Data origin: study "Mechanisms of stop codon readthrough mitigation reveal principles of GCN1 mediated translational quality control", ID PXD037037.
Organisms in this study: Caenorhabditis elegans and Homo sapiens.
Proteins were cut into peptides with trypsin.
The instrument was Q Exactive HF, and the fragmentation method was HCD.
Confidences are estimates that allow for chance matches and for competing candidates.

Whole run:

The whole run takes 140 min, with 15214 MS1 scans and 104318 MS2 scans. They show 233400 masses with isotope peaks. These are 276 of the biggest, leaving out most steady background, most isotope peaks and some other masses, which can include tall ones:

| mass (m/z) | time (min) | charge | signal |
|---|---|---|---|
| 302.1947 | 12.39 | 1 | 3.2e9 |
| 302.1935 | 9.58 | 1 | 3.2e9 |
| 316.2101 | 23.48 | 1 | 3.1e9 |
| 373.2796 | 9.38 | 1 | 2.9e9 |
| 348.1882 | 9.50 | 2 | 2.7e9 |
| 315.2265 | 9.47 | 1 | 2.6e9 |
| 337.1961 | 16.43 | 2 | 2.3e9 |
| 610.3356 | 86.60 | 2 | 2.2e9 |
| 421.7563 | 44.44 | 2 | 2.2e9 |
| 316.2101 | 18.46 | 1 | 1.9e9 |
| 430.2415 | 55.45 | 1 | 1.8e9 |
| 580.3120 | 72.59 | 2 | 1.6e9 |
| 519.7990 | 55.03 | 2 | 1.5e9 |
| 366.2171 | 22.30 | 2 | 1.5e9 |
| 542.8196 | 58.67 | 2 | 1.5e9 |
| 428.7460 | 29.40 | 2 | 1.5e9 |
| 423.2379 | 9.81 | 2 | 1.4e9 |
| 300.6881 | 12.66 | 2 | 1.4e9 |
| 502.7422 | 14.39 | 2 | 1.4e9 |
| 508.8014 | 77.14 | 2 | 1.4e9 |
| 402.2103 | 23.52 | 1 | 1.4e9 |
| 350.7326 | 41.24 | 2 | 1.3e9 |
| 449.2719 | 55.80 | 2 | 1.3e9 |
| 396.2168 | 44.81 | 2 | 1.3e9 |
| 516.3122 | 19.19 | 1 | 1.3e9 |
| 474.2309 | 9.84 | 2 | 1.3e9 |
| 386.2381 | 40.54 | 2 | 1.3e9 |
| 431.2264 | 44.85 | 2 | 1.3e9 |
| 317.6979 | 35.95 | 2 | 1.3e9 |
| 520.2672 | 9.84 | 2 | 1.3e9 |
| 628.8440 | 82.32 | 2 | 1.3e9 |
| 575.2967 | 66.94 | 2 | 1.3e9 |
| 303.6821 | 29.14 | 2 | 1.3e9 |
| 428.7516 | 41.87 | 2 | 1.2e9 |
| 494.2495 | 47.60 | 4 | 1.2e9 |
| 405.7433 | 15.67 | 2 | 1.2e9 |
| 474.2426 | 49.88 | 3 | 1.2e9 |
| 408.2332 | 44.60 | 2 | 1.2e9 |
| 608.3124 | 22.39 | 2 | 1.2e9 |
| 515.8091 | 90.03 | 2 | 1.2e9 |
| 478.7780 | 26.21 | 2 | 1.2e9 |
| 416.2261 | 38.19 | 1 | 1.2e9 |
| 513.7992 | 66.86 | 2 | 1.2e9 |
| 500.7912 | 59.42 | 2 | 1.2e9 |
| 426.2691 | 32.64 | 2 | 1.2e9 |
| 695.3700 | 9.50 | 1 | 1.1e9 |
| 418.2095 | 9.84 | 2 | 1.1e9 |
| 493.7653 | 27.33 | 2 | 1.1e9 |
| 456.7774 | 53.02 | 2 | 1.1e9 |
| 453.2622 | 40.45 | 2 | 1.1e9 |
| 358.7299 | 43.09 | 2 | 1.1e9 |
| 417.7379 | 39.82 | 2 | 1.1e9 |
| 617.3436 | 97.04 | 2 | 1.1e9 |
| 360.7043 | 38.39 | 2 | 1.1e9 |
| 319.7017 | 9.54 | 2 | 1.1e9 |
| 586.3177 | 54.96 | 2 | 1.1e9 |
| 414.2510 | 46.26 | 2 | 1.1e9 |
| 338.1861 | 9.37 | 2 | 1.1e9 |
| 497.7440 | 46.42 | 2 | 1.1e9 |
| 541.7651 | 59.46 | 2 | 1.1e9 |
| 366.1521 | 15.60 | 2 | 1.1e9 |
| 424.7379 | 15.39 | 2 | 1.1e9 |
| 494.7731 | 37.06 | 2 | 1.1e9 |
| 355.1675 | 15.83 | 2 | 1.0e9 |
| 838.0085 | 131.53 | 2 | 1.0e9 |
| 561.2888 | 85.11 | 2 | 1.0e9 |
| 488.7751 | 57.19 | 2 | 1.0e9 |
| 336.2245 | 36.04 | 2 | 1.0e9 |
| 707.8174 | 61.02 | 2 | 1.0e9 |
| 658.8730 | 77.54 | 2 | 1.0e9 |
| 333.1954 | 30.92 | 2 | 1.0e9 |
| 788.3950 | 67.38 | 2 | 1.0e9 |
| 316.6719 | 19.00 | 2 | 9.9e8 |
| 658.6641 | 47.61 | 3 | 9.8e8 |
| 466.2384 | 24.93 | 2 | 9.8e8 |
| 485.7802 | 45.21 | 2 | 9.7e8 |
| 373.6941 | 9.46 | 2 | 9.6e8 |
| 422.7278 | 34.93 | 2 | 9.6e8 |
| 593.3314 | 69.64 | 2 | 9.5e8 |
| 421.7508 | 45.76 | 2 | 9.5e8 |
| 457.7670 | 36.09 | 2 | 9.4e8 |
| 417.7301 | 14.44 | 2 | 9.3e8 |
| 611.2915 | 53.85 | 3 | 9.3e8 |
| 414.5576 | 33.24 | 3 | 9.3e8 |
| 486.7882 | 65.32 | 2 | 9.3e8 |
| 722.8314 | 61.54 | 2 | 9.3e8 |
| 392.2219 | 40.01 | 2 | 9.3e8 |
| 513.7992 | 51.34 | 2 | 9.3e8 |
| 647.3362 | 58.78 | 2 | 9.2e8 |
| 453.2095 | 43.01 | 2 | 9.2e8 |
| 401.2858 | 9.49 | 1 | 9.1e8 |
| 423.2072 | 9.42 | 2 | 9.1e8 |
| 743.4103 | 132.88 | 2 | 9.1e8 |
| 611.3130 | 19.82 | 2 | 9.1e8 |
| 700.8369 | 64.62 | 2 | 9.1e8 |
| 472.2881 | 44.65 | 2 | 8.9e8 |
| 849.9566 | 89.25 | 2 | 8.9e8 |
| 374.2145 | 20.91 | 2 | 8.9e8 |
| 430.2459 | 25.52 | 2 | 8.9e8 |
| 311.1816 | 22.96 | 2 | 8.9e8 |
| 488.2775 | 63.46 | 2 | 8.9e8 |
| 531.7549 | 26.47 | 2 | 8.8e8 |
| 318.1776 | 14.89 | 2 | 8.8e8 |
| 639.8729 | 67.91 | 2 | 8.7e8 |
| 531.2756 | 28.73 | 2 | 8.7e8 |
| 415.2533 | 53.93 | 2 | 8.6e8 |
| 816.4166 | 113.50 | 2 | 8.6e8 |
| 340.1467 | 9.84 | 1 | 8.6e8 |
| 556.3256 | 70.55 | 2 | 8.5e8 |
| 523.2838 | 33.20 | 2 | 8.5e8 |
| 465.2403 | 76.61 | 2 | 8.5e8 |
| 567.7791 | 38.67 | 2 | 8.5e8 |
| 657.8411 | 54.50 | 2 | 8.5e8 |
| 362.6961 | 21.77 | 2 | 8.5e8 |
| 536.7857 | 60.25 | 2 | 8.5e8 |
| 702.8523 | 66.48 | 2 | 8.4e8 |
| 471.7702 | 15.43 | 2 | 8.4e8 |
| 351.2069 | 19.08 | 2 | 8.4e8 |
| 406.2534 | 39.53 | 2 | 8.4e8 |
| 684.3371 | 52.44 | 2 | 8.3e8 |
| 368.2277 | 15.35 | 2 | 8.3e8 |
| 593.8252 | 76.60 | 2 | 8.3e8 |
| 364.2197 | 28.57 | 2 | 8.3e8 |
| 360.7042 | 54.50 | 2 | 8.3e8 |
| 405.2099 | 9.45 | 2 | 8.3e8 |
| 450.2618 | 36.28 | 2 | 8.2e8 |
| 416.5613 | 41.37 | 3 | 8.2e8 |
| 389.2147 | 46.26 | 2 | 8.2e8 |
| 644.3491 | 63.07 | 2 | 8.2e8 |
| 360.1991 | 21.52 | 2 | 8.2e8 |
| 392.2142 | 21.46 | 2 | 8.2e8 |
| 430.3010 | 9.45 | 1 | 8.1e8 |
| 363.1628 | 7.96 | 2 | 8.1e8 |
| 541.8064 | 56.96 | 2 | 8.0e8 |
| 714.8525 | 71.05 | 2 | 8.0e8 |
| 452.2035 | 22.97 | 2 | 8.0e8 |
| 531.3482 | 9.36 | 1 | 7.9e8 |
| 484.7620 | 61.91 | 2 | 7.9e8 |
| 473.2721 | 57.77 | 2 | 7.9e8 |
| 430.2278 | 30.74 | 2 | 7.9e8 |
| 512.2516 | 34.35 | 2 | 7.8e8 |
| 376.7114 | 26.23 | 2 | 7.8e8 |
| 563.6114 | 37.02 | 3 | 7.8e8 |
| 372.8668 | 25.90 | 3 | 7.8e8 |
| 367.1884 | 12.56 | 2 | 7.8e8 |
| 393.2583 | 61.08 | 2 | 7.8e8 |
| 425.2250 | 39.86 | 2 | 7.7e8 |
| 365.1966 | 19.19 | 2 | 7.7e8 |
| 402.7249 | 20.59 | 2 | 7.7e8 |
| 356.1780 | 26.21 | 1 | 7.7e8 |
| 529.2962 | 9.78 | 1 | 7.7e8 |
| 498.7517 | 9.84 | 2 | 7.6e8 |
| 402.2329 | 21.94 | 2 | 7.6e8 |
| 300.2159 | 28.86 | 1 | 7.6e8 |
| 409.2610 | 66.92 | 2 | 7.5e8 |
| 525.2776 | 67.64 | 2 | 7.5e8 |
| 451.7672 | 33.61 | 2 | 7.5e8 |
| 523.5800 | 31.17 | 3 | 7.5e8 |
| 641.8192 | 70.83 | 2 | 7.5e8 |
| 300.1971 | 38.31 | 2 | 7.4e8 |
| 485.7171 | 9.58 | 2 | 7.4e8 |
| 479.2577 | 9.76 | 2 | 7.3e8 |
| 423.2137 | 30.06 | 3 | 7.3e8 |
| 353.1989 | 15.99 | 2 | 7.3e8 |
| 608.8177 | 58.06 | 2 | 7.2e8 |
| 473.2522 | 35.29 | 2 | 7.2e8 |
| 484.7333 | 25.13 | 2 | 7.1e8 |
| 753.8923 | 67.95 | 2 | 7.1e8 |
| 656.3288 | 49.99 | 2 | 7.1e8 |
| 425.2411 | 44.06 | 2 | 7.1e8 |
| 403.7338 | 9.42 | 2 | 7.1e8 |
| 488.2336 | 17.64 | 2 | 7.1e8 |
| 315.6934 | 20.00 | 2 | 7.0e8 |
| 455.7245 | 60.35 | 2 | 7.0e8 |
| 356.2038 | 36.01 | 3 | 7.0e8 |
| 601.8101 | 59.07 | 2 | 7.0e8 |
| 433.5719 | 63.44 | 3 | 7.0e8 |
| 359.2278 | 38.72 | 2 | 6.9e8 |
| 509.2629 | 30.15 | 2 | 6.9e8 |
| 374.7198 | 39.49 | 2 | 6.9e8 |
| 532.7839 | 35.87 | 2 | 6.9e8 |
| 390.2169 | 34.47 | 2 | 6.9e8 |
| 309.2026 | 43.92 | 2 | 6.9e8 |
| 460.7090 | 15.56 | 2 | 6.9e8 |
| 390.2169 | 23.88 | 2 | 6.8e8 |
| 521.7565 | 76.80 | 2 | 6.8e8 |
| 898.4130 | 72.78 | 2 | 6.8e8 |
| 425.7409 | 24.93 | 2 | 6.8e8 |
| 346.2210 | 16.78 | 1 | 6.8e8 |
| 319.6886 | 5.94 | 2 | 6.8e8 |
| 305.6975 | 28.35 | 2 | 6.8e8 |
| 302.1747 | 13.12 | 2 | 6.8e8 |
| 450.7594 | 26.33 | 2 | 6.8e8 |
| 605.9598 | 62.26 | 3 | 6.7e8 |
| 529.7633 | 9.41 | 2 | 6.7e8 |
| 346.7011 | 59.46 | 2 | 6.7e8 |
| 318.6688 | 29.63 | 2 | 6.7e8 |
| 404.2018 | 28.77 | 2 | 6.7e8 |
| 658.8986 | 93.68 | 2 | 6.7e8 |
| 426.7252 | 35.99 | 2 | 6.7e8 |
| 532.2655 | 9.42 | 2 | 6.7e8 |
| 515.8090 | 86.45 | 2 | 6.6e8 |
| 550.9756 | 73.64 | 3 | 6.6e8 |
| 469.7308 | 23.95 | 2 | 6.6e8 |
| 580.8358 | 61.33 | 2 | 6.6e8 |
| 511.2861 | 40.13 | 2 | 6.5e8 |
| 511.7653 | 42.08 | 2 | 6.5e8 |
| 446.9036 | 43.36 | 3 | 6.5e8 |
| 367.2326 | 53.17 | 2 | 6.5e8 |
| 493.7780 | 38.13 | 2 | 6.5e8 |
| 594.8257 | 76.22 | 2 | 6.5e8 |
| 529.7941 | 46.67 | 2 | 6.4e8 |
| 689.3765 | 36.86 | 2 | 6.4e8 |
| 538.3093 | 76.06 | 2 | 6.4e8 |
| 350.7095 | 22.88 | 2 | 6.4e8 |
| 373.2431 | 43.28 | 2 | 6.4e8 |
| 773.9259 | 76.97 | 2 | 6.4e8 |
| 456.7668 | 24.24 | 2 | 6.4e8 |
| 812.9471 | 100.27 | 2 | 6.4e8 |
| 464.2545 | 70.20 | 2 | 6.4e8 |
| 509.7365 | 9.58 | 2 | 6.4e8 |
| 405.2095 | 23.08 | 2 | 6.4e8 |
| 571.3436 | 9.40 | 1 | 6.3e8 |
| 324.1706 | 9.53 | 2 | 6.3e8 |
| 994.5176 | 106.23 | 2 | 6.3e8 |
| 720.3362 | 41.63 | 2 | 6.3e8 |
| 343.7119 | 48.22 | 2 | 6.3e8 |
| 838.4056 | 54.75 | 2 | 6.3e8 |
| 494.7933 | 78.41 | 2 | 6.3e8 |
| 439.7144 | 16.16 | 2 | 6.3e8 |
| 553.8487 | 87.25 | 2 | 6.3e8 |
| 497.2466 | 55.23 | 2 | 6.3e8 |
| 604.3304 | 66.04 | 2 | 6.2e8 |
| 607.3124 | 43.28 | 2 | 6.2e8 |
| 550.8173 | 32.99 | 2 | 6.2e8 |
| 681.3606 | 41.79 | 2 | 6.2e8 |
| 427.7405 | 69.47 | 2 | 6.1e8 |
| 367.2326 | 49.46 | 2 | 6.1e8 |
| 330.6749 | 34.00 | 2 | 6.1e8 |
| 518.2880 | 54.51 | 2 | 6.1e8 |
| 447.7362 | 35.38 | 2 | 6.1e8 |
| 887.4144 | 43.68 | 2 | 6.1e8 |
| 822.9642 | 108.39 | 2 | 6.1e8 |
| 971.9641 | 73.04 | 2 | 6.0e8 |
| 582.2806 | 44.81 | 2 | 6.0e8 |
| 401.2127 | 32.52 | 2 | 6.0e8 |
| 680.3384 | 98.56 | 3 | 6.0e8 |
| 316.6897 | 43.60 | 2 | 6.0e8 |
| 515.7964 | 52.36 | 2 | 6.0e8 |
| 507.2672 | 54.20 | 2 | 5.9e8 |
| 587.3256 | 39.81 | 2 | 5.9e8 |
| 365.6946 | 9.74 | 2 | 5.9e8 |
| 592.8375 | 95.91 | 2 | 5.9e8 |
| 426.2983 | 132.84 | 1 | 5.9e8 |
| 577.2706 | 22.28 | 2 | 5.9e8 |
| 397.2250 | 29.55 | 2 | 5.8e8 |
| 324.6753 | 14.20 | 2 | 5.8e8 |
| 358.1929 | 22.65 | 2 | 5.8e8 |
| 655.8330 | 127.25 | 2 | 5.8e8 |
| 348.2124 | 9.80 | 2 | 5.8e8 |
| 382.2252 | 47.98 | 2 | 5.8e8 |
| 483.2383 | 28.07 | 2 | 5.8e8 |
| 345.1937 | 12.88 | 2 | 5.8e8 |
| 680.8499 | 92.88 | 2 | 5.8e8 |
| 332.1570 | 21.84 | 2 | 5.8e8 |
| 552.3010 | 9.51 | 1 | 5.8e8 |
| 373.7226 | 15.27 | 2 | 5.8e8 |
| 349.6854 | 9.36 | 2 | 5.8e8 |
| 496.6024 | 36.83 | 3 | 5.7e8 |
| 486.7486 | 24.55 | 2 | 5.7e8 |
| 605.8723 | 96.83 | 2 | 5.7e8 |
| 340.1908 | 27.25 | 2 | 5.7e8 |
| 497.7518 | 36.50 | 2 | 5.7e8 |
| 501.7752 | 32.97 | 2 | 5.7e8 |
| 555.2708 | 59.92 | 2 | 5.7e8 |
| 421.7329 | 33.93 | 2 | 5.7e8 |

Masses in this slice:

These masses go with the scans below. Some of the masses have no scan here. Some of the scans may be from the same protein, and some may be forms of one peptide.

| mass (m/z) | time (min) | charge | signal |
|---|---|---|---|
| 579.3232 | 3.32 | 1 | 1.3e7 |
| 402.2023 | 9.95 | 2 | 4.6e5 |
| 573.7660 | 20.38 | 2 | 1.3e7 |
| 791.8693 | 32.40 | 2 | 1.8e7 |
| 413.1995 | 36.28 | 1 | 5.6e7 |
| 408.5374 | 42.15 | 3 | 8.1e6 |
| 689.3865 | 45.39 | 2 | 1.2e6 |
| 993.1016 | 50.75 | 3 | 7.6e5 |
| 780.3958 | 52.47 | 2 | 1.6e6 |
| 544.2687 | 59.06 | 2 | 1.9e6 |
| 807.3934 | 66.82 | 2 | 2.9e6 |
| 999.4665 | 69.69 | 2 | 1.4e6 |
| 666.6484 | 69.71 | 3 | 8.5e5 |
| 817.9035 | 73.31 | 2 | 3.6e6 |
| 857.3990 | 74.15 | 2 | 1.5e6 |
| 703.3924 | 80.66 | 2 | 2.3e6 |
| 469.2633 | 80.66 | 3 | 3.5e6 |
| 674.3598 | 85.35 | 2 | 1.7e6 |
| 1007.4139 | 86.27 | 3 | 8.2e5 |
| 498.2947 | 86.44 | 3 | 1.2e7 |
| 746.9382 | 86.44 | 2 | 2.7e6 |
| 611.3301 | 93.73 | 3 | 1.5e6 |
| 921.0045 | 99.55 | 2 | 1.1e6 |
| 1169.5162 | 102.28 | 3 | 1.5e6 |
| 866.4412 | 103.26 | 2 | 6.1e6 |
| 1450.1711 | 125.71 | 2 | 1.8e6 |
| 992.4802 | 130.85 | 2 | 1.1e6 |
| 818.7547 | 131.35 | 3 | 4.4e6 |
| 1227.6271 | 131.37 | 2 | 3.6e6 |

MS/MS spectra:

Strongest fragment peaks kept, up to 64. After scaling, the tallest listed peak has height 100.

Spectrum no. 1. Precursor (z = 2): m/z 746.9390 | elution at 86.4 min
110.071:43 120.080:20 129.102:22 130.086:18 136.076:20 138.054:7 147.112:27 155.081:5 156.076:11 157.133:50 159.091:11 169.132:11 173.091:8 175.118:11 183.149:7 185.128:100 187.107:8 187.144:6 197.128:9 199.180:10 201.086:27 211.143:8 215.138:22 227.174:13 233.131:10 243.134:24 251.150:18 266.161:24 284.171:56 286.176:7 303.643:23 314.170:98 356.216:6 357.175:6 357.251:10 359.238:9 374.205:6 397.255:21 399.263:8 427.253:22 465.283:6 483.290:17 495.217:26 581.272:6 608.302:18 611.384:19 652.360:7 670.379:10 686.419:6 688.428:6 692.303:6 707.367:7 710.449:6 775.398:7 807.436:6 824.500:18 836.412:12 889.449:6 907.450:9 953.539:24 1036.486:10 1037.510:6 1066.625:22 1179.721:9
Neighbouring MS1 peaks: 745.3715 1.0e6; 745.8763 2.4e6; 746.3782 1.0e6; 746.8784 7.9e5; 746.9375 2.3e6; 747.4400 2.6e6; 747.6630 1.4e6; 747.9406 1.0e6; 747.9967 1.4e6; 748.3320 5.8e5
Interpretation: IAELLENVTLIHK [99%]
From: Ubiquitin carboxyl-terminal hydrolase 10 (USP10, Q14694, Homo sapiens)
Identified fragments: imm. H 110.07, y1-H2O 129.10, y1-NH3 130.09, y1 147.11, a2 157.13, int. AE-CO 173.09, b2 185.13, int. TL-CO 187.14, int. TL-H2O 197.13, int. LL-CO 199.18, int. AE 201.09, int. TL 215.14, int. LL 227.17, int. EL 243.13, int. IH 251.15, y2-H2O 266.16, y2 284.17, a3 286.18, b3 314.17, int. ELL 356.22, int. LEN 357.18, y3 397.26, b4 427.25, int. TLIH 465.28, y5 611.38, y6 710.45, y7 824.50, y8 953.54, y9 1066.63

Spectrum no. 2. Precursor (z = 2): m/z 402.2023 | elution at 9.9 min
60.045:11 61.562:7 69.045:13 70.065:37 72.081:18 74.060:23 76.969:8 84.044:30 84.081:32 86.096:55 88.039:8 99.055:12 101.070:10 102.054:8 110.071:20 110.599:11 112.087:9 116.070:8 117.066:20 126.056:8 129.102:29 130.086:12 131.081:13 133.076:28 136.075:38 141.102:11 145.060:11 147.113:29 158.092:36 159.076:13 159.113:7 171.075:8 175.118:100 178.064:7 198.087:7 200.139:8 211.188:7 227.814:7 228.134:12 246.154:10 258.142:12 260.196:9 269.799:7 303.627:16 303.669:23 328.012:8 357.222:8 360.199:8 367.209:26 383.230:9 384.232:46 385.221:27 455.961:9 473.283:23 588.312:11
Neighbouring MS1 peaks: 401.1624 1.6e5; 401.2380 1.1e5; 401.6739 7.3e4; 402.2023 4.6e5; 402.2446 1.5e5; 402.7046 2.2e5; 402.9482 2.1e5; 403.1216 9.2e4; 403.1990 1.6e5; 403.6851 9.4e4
Interpretation: GSADLNAR [90%]
From: E3 ubiquitin-protein ligase MIB1 (MIB1, Q86YT6, Homo sapiens)
Identified fragments: imm. S 60.05, imm. L/I 86.10, imm. D 88.04, imm. R-NH3 112.09, a2 117.07, b2 145.06, y1-NH3 158.09, y1 175.12, b3-H2O 198.09, y2 246.15, y3 360.20, y4 473.28, y5 588.31

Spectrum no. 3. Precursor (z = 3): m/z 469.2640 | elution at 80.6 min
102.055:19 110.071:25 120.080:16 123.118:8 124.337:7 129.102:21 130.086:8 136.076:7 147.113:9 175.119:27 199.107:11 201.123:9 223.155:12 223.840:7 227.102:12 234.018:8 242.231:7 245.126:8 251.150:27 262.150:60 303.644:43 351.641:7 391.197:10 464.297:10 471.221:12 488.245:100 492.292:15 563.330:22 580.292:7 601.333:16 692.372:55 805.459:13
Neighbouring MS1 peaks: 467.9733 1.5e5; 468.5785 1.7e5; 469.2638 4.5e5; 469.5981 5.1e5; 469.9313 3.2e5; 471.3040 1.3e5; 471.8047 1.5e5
Interpretation: HLAGLAELLPESR [99%]
From: Midasin (MDN1, Q9NU22, Homo sapiens)
Identified fragments: imm. E 102.06, imm. H 110.07, y1 175.12, int. PE-CO 199.11, a2 223.16, int. PE 227.10, y2-NH3 245.13, b2 251.15, y2 262.15, y3 391.20, a5 464.30, y4-NH3 471.22, y4 488.25, b5 492.29, b6 563.33, y5 601.33, b7 692.37, b8 805.46

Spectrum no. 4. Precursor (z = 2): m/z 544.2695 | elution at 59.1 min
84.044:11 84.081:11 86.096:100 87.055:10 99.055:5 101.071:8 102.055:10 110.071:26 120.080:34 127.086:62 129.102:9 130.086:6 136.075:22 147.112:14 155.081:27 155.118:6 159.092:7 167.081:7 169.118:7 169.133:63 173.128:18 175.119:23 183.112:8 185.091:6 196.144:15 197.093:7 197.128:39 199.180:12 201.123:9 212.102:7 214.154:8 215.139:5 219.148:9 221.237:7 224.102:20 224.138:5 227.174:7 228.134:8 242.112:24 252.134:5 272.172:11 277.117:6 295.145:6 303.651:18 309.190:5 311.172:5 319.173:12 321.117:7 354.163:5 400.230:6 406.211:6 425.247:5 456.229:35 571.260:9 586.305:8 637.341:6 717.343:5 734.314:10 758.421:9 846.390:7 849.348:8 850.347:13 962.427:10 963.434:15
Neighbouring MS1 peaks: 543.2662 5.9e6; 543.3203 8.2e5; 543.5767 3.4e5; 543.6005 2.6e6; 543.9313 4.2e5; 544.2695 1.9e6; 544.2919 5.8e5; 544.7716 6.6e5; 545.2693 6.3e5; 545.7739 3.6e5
Interpretation: QLEMWQPR [99%]
From: Midasin (MDN1, Q9NU22, Homo sapiens)
Identified fragments: imm. E-H2O 84.04, imm. L/I 86.10, a1 101.07, imm. E 102.06, imm. W 159.09, y1 175.12, a2 214.15, b2-H2O 224.14, y2 272.17, b3-NH3 354.16, y3 400.23, y4 586.31, y5 717.34, y6 846.39

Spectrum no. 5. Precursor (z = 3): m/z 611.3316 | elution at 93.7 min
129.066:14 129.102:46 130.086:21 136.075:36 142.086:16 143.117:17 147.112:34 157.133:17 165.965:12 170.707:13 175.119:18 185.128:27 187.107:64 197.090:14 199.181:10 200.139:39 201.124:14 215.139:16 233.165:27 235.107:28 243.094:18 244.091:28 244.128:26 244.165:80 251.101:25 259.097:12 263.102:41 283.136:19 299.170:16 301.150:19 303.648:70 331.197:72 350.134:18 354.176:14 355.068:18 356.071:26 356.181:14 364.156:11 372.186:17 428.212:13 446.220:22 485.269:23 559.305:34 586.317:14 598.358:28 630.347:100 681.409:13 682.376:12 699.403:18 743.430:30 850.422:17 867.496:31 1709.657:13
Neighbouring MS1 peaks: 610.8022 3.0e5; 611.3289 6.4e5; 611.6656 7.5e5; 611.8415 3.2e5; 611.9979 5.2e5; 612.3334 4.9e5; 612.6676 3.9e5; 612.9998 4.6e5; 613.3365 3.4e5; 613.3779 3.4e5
Interpretation: AGGK(+58.01)ILTFDQLALDSPK [70%]
From: Large ribosomal subunit protein eL18 (RPL18, Q07020, Homo sapiens), if the peptide is right
Identified fragments: b2 129.07, y1-H2O 129.10, y1-NH3 130.09, y1 147.11, y2 244.17, int. GGK(+58.01) 301.15, y3 331.20, b4-H2O 354.18, b4 372.19, y4-H2O 428.21, y4 446.22, b5 485.27, y5 559.31, b6 598.36, y6 630.35, b7-NH3 682.38, b7 699.40, y7 743.43

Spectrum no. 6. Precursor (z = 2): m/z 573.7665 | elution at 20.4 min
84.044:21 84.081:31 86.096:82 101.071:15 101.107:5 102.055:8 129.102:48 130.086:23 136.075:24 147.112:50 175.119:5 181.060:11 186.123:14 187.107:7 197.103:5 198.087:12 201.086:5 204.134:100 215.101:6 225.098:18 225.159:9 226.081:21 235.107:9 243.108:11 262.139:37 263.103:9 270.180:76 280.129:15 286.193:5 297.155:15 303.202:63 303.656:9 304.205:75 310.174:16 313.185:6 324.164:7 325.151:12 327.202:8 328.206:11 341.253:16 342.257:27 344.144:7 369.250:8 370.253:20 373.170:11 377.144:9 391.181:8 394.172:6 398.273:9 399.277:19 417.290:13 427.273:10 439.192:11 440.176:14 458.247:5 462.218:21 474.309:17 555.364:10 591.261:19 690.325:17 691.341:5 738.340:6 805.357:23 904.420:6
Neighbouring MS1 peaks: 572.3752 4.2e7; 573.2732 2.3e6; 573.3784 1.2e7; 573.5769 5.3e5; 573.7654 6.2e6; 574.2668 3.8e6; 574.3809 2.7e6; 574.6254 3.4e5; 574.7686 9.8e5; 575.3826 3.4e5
Interpretation: QNVDVEAEDK [99%]
From: E3 ubiquitin-protein ligase MIB1 (MIB1, Q86YT6, Homo sapiens)
Identified fragments: imm. E-H2O 84.04, imm. K-NH3 84.08, a1 101.07, imm. K 101.11, imm. E 102.06, y1-H2O 129.10, y1-NH3 130.09, y1 147.11, b2-H2O 225.10, b2-NH3 226.08, b2 243.11, y2 262.14, b3-H2O 324.16, b3-NH3 325.15, int. DVE 344.14, y3-H2O 373.17, y3 391.18, y7-H2O(2+) 394.17, b4-H2O 439.19, b4-NH3 440.18, y4 462.22, y5 591.26, y6 690.33, b7-H2O 738.34, y7 805.36, y8 904.42

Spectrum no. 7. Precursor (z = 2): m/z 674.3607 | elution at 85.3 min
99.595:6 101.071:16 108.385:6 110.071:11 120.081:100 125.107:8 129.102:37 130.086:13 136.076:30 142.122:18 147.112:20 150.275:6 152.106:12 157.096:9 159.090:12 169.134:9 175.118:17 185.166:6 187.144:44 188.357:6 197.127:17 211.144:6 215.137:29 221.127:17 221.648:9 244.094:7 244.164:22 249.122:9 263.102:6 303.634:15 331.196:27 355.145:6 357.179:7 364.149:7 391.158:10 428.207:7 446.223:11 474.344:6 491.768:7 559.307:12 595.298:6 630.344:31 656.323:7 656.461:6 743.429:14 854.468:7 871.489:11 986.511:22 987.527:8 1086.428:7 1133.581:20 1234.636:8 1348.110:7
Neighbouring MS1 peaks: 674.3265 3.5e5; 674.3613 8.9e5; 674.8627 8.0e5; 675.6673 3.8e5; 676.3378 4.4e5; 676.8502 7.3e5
Interpretation: LTFDQLALDSPK [99%]
From: Large ribosomal subunit protein eL18 (RPL18, Q07020, Homo sapiens)
Identified fragments: imm. Q 101.07, imm. F 120.08, y1-H2O 129.10, y1-NH3 130.09, y1 147.11, a2 187.14, b2-H2O 197.13, b2 215.14, int. TF-CO 221.13, int. DQ 244.09, y2 244.16, int. TF 249.12, int. FD 263.10, y3 331.20, int. DQL 357.18, int. TFD 364.15, int. FDQ 391.16, y4 446.22, y5 559.31, y6 630.34, y7 743.43, y8-NH3 854.47, y8 871.49, y9 986.51, y10 1133.58, y11 1234.64

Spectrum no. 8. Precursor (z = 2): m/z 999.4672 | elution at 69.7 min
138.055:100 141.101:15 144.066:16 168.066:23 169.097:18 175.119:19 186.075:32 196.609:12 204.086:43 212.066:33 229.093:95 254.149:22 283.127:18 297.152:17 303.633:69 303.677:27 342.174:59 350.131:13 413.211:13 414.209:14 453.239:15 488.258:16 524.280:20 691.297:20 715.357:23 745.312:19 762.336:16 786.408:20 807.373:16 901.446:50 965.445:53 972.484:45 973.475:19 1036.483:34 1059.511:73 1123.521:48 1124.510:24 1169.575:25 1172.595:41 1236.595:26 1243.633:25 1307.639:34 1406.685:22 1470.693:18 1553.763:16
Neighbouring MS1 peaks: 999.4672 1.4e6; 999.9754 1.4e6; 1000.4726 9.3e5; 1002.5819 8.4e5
Interpretation: NNIADYALSAGTTAM(+15.99)NAQR [99%]
From: Midasin (MDN1, Q9NU22, Homo sapiens)
Identified fragments: y1 175.12, b2-NH3 212.07, b2 229.09, b3 342.17, int. ADY 350.13, b4 413.21, y4 488.26, b6 691.30, b7-NH3 745.31, b7 762.34, y7 807.37, y9-CH4SO 901.45, y9 965.45, y10-CH4SO 972.48, y10 1036.48, y11-CH4SO 1059.51, y11 1123.52, y12-CH4SO 1172.60, y12 1236.60, y13-CH4SO 1243.63, y13 1307.64, y14 1470.69

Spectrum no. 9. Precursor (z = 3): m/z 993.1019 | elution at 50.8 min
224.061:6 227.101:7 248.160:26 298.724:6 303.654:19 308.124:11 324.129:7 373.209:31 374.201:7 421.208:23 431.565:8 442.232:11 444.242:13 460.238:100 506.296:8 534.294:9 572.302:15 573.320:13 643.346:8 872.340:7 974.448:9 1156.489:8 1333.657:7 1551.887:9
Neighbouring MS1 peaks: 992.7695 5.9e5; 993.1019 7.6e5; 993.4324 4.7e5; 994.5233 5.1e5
Interpretation: EHASC(+57.02)GQTGVENMQNTQAM(+15.99)ELAGAAPEK at M+2 [40%]; alternatively EHASC(+57.02)GQTGVENM(+15.99)QNTQAMELAGAAPEK at M+2 [20%]
Too few site-determining ions to place the modification firmly.
From: Midasin (MDN1, Q9NU22, Homo sapiens), if the peptide is right
Identified fragments (top candidate): y3 373.21, y4 444.24, y6 572.30, y7 643.35, b11 1156.49

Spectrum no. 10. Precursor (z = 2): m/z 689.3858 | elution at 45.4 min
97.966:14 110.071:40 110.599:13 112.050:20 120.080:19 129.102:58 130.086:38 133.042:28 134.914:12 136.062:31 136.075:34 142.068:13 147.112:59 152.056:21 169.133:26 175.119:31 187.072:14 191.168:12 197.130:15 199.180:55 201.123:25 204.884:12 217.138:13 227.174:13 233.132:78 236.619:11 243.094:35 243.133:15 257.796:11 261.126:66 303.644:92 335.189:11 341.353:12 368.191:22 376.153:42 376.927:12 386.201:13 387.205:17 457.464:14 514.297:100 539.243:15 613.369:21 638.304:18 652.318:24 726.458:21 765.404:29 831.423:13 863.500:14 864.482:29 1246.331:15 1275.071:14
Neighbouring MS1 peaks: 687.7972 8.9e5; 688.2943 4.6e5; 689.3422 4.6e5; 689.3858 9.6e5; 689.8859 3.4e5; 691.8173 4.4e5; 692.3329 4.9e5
Interpretation: LIC(+57.02)QHIVPGNVK [99%]
From: Midasin (MDN1, Q9NU22, Homo sapiens)
Identified fragments: imm. H 110.07, y1-H2O 129.10, y1-NH3 130.09, imm. C(cam) 133.04, y1 147.11, a2 199.18, b2 227.17, int. VPGN 368.19, b3 387.21, y5 514.30, y6 613.37, b5 652.32, y7 726.46, b6 765.40, y8 863.50, b7 864.48

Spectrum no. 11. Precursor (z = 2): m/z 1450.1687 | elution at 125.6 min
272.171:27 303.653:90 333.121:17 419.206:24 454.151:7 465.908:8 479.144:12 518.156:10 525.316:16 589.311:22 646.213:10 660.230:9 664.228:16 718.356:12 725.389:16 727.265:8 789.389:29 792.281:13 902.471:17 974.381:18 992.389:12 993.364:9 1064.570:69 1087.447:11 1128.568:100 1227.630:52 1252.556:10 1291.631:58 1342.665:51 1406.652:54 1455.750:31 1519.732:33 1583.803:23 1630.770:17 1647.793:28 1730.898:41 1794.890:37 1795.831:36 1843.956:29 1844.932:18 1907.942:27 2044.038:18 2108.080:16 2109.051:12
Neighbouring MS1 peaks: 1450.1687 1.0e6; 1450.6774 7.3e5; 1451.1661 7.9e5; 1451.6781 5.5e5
Interpretation: DSEM(+15.99)GQQSLLFQIDYPEIAEGIM(+15.99)PR [99%]
From: Splicing factor 3A subunit 2 (SF3A2, Q15428, Homo sapiens)
Identified fragments: y2 272.17, int. M(+15.99)GQ 333.12, y3 419.21, b4 479.14, b5-H2O 518.16, y5-CH4SO 525.32, y5 589.31, b6-H2O 646.21, b6 664.23, y6 718.36, y7-CH4SO 725.39, y7 789.39, b7 792.28, y8 902.47, b9-H2O 974.38, b9 992.39, y10-CH4SO 1064.57, y10 1128.57, y11-CH4SO 1227.63, b11 1252.56, y11 1291.63, y12-CH4SO 1342.67, y12 1406.65, y13-CH4SO 1455.75, y13 1519.73, y14-CH4SO 1583.80, y14-NH3 1630.77, y14 1647.79, y15 1794.89, y16-CH4SO 1843.96, y16 1907.94, y18 2108.08

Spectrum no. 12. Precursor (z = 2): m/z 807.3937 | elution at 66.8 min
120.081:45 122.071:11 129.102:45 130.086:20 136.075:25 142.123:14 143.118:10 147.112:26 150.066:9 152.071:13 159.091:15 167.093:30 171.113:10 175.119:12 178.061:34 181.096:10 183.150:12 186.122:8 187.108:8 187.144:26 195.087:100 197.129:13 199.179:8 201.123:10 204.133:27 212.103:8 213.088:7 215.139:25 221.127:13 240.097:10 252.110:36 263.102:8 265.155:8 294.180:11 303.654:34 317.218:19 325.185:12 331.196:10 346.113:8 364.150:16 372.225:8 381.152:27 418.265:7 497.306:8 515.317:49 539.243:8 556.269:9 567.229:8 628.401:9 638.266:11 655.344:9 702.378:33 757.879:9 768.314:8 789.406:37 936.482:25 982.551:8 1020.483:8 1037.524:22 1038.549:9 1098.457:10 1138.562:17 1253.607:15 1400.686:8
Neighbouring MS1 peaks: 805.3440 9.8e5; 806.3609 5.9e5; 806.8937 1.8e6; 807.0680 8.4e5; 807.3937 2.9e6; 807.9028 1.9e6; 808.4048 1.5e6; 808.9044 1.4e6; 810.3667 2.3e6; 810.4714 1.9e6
Interpretation: GHGEWAEAM(+15.99)LPTLGK at M+1 [99%]
From: E3 ubiquitin-protein ligase MIB1 (MIB1, Q86YT6, Homo sapiens)
Identified fragments: y1-H2O 129.10, y1-NH3 130.09, y1 147.11, imm. W 159.09, a2 167.09, y2-H2O 186.12, y2-NH3 187.11, b2 195.09, y2 204.13, b3 252.11, y3 317.22, b4 381.15, y4 418.27, y5-H2O 497.31, y5 515.32, b5 567.23, y6 628.40, b6 638.27, y10-CH4SO 982.55, b10 1098.46, y13-H2O 1400.69

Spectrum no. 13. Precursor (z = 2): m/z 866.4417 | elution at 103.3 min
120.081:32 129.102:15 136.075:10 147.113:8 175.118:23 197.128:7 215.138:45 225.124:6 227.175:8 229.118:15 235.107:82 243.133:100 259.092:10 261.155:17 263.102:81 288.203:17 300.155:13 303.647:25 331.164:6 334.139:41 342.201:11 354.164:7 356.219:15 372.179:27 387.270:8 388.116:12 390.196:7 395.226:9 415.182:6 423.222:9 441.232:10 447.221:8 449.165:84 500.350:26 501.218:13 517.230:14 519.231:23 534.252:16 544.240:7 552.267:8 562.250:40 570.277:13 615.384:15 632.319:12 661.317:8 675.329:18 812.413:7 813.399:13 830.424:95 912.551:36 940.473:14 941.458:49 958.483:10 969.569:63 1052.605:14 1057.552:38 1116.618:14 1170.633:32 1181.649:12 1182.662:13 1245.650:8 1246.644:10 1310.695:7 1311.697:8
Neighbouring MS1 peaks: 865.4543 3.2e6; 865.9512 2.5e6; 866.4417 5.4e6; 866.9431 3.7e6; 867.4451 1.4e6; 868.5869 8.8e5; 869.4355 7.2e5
Interpretation: DFADILVQPTLEENK [99%]
From: Midasin (MDN1, Q9NU22, Homo sapiens)
Identified fragments: imm. F 120.08, y1-H2O 129.10, y1 147.11, int. TL-H2O 197.13, int. TL 215.14, int. IL 227.18, int. DI 229.12, a2 235.11, int. EE 259.09, y2 261.16, b2 263.10, int. ADI 300.16, b3 334.14, int. DIL 342.20, y3 390.20, int. PTLE 441.23, int. FADI 447.22, b4 449.17, a5 534.25, b5-H2O 544.24, b5 562.25, int. PTLEE 570.28, y5 632.32, b6 675.33, y7-H2O 812.41, y7-NH3 813.40, y7 830.42, y8-H2O 940.47, y8-NH3 941.46, y8 958.48, y9 1057.55, y10 1170.63
Another precursor seems to contribute: IELEEM(+15.99)GPSLDLVLR (2+, m/z 865.45): y1 175.12, b2 243.13, y2 288.20, b3 356.22, y3 387.27, y4 500.35, y5 615.38, y8 912.55, y9 969.57, y11 1245.65

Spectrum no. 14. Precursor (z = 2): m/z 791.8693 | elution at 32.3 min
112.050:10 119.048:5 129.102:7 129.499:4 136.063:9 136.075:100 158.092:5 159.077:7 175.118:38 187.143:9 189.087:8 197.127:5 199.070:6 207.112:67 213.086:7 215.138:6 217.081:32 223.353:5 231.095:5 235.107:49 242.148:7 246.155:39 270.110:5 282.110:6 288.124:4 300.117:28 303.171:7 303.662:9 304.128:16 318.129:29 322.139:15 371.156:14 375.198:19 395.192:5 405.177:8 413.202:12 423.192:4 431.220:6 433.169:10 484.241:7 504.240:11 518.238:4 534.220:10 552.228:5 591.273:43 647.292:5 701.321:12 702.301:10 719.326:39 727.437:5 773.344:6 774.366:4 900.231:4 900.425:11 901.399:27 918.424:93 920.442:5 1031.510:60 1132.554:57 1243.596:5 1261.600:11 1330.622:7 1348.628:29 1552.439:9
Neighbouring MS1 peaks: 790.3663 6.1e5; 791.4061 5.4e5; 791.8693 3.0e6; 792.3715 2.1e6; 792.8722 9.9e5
Interpretation: YASETLQAQSEEAR [99%]
From: Pre-mRNA-splicing factor ISY1 homolog (ISY1, Q9ULR0, Homo sapiens)
Identified fragments: imm. Y 136.08, y1-NH3 158.09, int. AS 159.08, y1 175.12, int. TL-CO 187.14, int. SE-CO 189.09, int. TL-H2O 197.13, int. SE-H2O 199.07, a2 207.11, int. ET-H2O 213.09, int. TL 215.14, int. SE 217.08, int. ET 231.10, b2 235.11, int. LQ 242.15, y2 246.16, int. SET-H2O 300.12, b3-H2O 304.13, int. SET 318.13, b3 322.14, y3 375.20, b4-H2O 433.17, y4 504.24, b5-H2O 534.22, b5 552.23, y5 591.27, y6-H2O 701.32, y6-NH3 702.30, y6 719.33, y7-NH3 773.34, y8-NH3 901.40, y8 918.42, y9 1031.51, y10 1132.55, y11-H2O 1243.60, y11 1261.60, y12-H2O 1330.62, y12 1348.63

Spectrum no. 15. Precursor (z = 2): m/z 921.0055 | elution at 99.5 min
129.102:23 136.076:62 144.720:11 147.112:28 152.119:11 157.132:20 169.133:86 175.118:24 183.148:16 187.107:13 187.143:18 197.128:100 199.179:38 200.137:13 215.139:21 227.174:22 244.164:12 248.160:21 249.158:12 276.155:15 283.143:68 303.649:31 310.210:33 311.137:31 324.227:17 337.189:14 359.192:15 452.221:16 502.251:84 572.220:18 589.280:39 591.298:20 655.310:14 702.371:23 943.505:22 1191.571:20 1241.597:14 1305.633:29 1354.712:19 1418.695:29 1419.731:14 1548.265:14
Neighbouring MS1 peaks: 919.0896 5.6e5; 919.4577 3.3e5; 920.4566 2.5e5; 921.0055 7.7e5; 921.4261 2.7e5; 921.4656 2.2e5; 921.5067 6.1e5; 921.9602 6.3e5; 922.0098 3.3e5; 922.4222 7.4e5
Interpretation: LLPVINTM(+15.99)LQLSPEEK [99%]
From: RanBP2-like and GRIP domain-containing protein 4 (RGPD4, Q7Z3J3, Homo sapiens) (or a close relative)
Identified fragments: y1-H2O 129.10, y1 147.11, a2 199.18, b2 227.17, y2 276.16, int. LPV 310.21, b3 324.23, y4 502.25, y5 589.28, y6 702.37, y8 943.51, y10 1191.57, y11 1305.63, y12-CH4SO 1354.71, y12 1418.70

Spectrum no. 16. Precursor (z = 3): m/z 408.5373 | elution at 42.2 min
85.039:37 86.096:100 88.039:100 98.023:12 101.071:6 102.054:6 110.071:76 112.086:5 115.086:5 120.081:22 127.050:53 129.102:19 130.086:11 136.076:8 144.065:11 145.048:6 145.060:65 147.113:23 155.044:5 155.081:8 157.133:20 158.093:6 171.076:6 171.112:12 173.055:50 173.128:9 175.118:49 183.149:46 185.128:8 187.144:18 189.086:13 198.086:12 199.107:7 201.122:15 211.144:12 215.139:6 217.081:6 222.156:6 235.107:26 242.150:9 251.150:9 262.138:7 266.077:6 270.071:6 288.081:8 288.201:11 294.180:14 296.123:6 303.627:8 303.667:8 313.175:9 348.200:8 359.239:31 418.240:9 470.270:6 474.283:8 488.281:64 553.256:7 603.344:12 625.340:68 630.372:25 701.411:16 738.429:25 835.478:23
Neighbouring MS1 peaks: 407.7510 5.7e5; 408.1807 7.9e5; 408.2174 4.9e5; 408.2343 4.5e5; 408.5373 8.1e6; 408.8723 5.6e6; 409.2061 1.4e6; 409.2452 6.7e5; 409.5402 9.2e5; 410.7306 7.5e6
Interpretation: DGDTPLHEALR [99%]
From: E3 ubiquitin-protein ligase MIB1 (MIB1, Q86YT6, Homo sapiens)
Identified fragments: imm. L/I 86.10, a1 88.04, imm. E 102.05, imm. H 110.07, imm. R-NH3 112.09, a2 145.06, b2-H2O 155.04, int. AL-CO 157.13, y1-NH3 158.09, int. TP-CO 171.11, b2 173.06, y1 175.12, int. PL-CO 183.15, int. AL 185.13, int. DT-CO 189.09, int. TP 199.11, int. PL 211.14, int. DT 217.08, int. LH 251.15, b3-H2O 270.07, b3 288.08, y2 288.20, y5(2+) 313.18, int. PLH 348.20, y3 359.24, y7(2+) 418.24, y4-H2O 470.27, y4 488.28, y5 625.34, y6 738.43, y7 835.48

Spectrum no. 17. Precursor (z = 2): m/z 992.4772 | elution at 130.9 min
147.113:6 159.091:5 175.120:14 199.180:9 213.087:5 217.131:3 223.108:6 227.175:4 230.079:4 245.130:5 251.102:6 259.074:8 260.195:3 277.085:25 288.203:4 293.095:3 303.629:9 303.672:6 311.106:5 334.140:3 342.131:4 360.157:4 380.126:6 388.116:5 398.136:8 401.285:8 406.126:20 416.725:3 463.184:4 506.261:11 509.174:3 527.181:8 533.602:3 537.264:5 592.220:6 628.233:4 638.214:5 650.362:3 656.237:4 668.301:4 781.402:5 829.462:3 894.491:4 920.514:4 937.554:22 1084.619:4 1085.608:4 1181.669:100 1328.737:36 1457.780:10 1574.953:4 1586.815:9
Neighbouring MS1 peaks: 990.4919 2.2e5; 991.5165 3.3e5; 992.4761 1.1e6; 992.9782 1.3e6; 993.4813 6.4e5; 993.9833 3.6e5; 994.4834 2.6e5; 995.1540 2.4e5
Interpretation: SYM(+15.99)EEFPFPYYIILR [99%]
From: Midasin (MDN1, Q9NU22, Homo sapiens)
Identified fragments: y1 175.12, int. II-CO 199.18, int. FP-CO 217.13, a2 223.11, int. II 227.18, int. FP 245.13, b2 251.10, int. M(+15.99)E-H2O 259.07, int. M(+15.99)E 277.09, y2 288.20, int. YM(+15.99) 311.11, b3-CH4SO 334.14, b3-H2O 380.13, int. M(+15.99)EE-H2O 388.12, b3 398.14, y3 401.29, int. M(+15.99)EE 406.13, b4-CH4SO 463.18, b4-H2O 509.17, b4 527.18, b5-CH4SO 592.22, b5-H2O 638.21, y7-NH3 920.51, y7 937.55, y8 1084.62, y9 1181.67, y10 1328.74, y11 1457.78, y12 1586.82

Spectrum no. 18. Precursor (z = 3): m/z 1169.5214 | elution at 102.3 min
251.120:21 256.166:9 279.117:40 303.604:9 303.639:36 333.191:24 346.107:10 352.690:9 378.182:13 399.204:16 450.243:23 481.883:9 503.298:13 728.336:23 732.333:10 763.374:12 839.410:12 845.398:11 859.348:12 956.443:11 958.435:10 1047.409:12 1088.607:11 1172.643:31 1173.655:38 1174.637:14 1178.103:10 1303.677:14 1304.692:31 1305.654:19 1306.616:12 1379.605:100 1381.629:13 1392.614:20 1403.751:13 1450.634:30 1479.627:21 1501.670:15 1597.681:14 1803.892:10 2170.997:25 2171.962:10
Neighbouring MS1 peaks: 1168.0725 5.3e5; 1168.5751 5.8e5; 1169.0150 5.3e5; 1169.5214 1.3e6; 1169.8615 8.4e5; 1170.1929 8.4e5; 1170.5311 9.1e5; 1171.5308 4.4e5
Interpretation: no peptide assigned

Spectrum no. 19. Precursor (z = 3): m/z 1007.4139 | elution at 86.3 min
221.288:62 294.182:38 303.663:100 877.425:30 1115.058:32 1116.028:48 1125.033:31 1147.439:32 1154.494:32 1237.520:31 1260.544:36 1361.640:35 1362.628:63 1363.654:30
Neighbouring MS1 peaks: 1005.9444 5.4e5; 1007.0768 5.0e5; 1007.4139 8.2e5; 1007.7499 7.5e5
Interpretation: DSGKDQEEEEIEDTLM(+15.99)DTEEQEEFK at M+1 [60%]
From: Midasin (MDN1, Q9NU22, Homo sapiens), if the peptide is right
Identified fragments: y2 294.18, b10 1147.44, y9 1154.49, y10-CH4SO 1237.52, b11 1260.54

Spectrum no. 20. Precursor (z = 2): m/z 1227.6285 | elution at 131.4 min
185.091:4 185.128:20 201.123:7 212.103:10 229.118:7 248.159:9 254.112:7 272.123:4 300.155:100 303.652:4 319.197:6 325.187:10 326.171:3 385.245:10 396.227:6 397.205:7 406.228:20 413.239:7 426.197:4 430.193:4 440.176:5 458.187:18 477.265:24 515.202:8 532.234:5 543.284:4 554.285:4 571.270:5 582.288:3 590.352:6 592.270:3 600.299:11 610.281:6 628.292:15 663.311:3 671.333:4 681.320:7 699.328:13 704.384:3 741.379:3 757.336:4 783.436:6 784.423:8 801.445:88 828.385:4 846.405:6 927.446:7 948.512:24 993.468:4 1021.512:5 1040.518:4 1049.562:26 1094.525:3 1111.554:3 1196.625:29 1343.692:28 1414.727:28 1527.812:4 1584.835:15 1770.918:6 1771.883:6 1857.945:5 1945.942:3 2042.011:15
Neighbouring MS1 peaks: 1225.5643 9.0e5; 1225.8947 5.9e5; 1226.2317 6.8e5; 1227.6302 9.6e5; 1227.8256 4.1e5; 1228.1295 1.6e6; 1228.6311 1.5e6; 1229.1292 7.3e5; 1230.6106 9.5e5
Interpretation: ALDLPSSGEGLAFFTFPNIASATK [99%]
From: Heme oxygenase 1 (HMOX1, P09601, Homo sapiens)
Identified fragments: int. PS 185.09, b2 185.13, int. LD-CO 201.12, int. PN 212.10, int. LD 229.12, y2 248.16, int. PSS-H2O 254.11, int. PSS 272.12, b3 300.16, y3 319.20, int. PNI 325.19, int. DLP 326.17, a4 385.25, y4 406.23, b4 413.24, int. PSSGE 458.19, y5 477.27, y6 590.35, y7 704.38, b8 741.38, y8-H2O 783.44, y8-NH3 784.42, y8 801.45, b10 927.45, y9 948.51, y20(2+) 1021.51, b11 1040.52, y10 1049.56, b12 1111.55, y11 1196.63, y12 1343.69, y13 1414.73, y14 1527.81, y15 1584.84, y17 1770.92, y18 1857.95, y20 2042.01

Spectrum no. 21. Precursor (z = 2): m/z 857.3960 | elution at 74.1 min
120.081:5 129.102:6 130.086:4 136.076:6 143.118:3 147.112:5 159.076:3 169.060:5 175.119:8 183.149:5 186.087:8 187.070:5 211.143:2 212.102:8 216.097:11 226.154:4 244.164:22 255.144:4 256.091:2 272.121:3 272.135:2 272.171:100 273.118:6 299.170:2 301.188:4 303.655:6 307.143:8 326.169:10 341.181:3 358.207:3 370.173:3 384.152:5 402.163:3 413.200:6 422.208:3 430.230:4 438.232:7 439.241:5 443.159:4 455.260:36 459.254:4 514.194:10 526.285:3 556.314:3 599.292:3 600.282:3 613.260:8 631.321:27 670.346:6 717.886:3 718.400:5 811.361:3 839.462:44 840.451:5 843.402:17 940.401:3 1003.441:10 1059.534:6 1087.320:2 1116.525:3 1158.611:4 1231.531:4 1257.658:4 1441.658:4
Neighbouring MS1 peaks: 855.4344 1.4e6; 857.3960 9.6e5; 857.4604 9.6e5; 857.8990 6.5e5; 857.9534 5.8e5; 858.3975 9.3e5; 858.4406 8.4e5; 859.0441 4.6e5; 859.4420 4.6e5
Interpretation: GQSPLDLC(+57.02)PDPNLC(+57.02)K [99%]
From: E3 ubiquitin-protein ligase MIB1 (MIB1, Q86YT6, Homo sapiens)
Identified fragments: y1-H2O 129.10, y1-NH3 130.09, y1 147.11, b2-NH3 169.06, b2 186.09, b3-NH3 256.09, b3 273.12, y2 307.14, int. PLD 326.17, b4 370.17, y7-H2O(2+) 413.20, y7(2+) 422.21, y5 631.32, y7 843.40, y8 1003.44, y9 1116.53, y10 1231.53, y12 1441.66

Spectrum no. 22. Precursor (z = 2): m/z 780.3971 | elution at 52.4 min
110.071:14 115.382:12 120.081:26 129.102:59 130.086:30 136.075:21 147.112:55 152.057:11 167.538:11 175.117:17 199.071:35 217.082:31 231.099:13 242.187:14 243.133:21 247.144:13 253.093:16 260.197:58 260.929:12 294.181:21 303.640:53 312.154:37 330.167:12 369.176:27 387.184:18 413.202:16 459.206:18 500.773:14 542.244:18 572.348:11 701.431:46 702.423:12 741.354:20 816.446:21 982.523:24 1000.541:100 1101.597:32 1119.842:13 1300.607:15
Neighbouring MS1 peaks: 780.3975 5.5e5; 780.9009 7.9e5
Interpretation: ESLETPSN(+0.98)GRIDIK [98%]
From: Sterol O-acyltransferase 1 (SOAT1, P35610, Homo sapiens)
Identified fragments: y1-H2O 129.10, y1-NH3 130.09, y1 147.11, b2-H2O 199.07, b2 217.08, int. ET 231.10, y2-H2O 242.19, int. LE 243.13, y2 260.20, b3-H2O 312.15, b3 330.17, b4 459.21, y9(2+) 500.77, b5-H2O 542.24, y6 701.43, y7 816.45, y9-H2O 982.52, y9 1000.54, y10 1101.60, b12 1300.61

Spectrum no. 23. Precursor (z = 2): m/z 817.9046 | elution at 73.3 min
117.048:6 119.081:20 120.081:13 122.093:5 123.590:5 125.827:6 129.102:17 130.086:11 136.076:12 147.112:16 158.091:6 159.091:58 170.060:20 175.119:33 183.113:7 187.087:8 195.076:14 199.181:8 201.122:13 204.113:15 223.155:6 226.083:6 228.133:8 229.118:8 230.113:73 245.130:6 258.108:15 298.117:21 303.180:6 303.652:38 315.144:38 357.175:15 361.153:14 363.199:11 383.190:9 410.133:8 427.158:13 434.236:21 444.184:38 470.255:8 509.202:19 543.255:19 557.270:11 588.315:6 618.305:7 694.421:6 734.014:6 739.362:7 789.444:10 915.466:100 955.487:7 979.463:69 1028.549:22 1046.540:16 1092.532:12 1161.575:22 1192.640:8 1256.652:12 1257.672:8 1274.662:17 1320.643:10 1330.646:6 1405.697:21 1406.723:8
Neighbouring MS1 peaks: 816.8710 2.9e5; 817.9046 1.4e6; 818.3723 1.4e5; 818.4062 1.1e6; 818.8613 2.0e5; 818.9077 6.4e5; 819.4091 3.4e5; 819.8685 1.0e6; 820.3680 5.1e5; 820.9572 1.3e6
Interpretation: WQEVIPYTPAM(+15.99)QR [75%]
From: Heme oxygenase 1 (HMOX1, P09601, Homo sapiens), if the peptide is right
Identified fragments: imm. Y 136.08, y1-NH3 158.09, imm. W 159.09, y1 175.12, b2-NH3 298.12, y2 303.18, b2 315.14, int. QEV 357.18, b3-NH3 427.16, b3 444.18, b4 543.26, y5 618.31, y8-CH4SO 915.47, y8 979.46, y9-CH4SO 1028.55, y9 1092.53, y11-CH4SO 1256.65, y11 1320.64

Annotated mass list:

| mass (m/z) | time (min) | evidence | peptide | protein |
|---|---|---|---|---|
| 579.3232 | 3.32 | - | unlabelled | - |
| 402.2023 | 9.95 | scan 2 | GSADLNAR | MIB1 |
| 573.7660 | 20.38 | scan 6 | QNVDVEAEDK | MIB1 |
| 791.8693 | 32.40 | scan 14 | YASETLQAQSEEAR | ISY1 |
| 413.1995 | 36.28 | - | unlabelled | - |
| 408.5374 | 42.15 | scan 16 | DGDTPLHEALR | MIB1 |
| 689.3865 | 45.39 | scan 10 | LIC(+57.02)QHIVPGNVK | MDN1 |
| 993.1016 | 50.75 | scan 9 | EHASC(+57.02)GQTGVENMQNTQAM(+15.99)ELAGAAPEK at M+2 (only a guess) | MDN1, if the peptide is right |
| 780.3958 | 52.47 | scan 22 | ESLETPSN(+0.98)GRIDIK | SOAT1 |
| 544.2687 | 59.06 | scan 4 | QLEMWQPR | MDN1 |
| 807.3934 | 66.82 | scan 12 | GHGEWAEAM(+15.99)LPTLGK at M+1 | MIB1 |
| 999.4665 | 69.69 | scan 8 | NNIADYALSAGTTAM(+15.99)NAQR | MDN1 |
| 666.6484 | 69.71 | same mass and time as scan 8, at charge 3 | NNIADYALSAGTTAM(+15.99)NAQR | MDN1 |
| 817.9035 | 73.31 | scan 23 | WQEVIPYTPAM(+15.99)QR (uncertain) | HMOX1, if the peptide is right |
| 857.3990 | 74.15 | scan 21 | GQSPLDLC(+57.02)PDPNLC(+57.02)K | MIB1 |
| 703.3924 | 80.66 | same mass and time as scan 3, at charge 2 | HLAGLAELLPESR | MDN1 |
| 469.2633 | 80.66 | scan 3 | HLAGLAELLPESR | MDN1 |
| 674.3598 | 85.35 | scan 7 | LTFDQLALDSPK | RPL18 |
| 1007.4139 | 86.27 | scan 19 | DSGKDQEEEEIEDTLM(+15.99)DTEEQEEFK at M+1 (uncertain) | MDN1, if the peptide is right |
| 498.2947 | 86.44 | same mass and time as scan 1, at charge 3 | IAELLENVTLIHK | USP10 |
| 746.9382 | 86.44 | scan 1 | IAELLENVTLIHK | USP10 |
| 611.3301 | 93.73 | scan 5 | AGGK(+58.01)ILTFDQLALDSPK (uncertain) | RPL18, if the peptide is right |
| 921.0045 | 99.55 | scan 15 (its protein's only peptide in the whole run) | LLPVINTM(+15.99)LQLSPEEK | RGPD4 (or a close relative) (rests on one peptide) |
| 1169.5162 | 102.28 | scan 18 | unlabelled | - |
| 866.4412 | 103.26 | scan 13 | DFADILVQPTLEENK | MDN1 |
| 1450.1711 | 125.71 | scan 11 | DSEM(+15.99)GQQSLLFQIDYPEIAEGIM(+15.99)PR | SF3A2 |
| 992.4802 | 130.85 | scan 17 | SYM(+15.99)EEFPFPYYIILR | MDN1 |
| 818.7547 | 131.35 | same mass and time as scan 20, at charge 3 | ALDLPSSGEGLAFFTFPNIASATK | HMOX1 |
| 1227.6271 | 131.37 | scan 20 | ALDLPSSGEGLAFFTFPNIASATK | HMOX1 |

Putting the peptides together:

- Scans 2, 6, 12, 16 and 21: 5 peptides of E3 ubiquitin-protein ligase MIB1 (MIB1, Q86YT6, Homo sapiens). These scans cover residues 354-368, 486-495, 519-526, 698-708 and 773-787 of its 1006 residues.
- Scans 3, 4, 8, 10, 13 and 17: 6 peptides of Midasin (MDN1, Q9NU22, Homo sapiens). These scans cover residues 1009-1020, 1720-1738, 3142-3154, 3584-3598, 5291-5298 and 5556-5570 of its 5596 residues. Scans 9 and 19 may belong here too.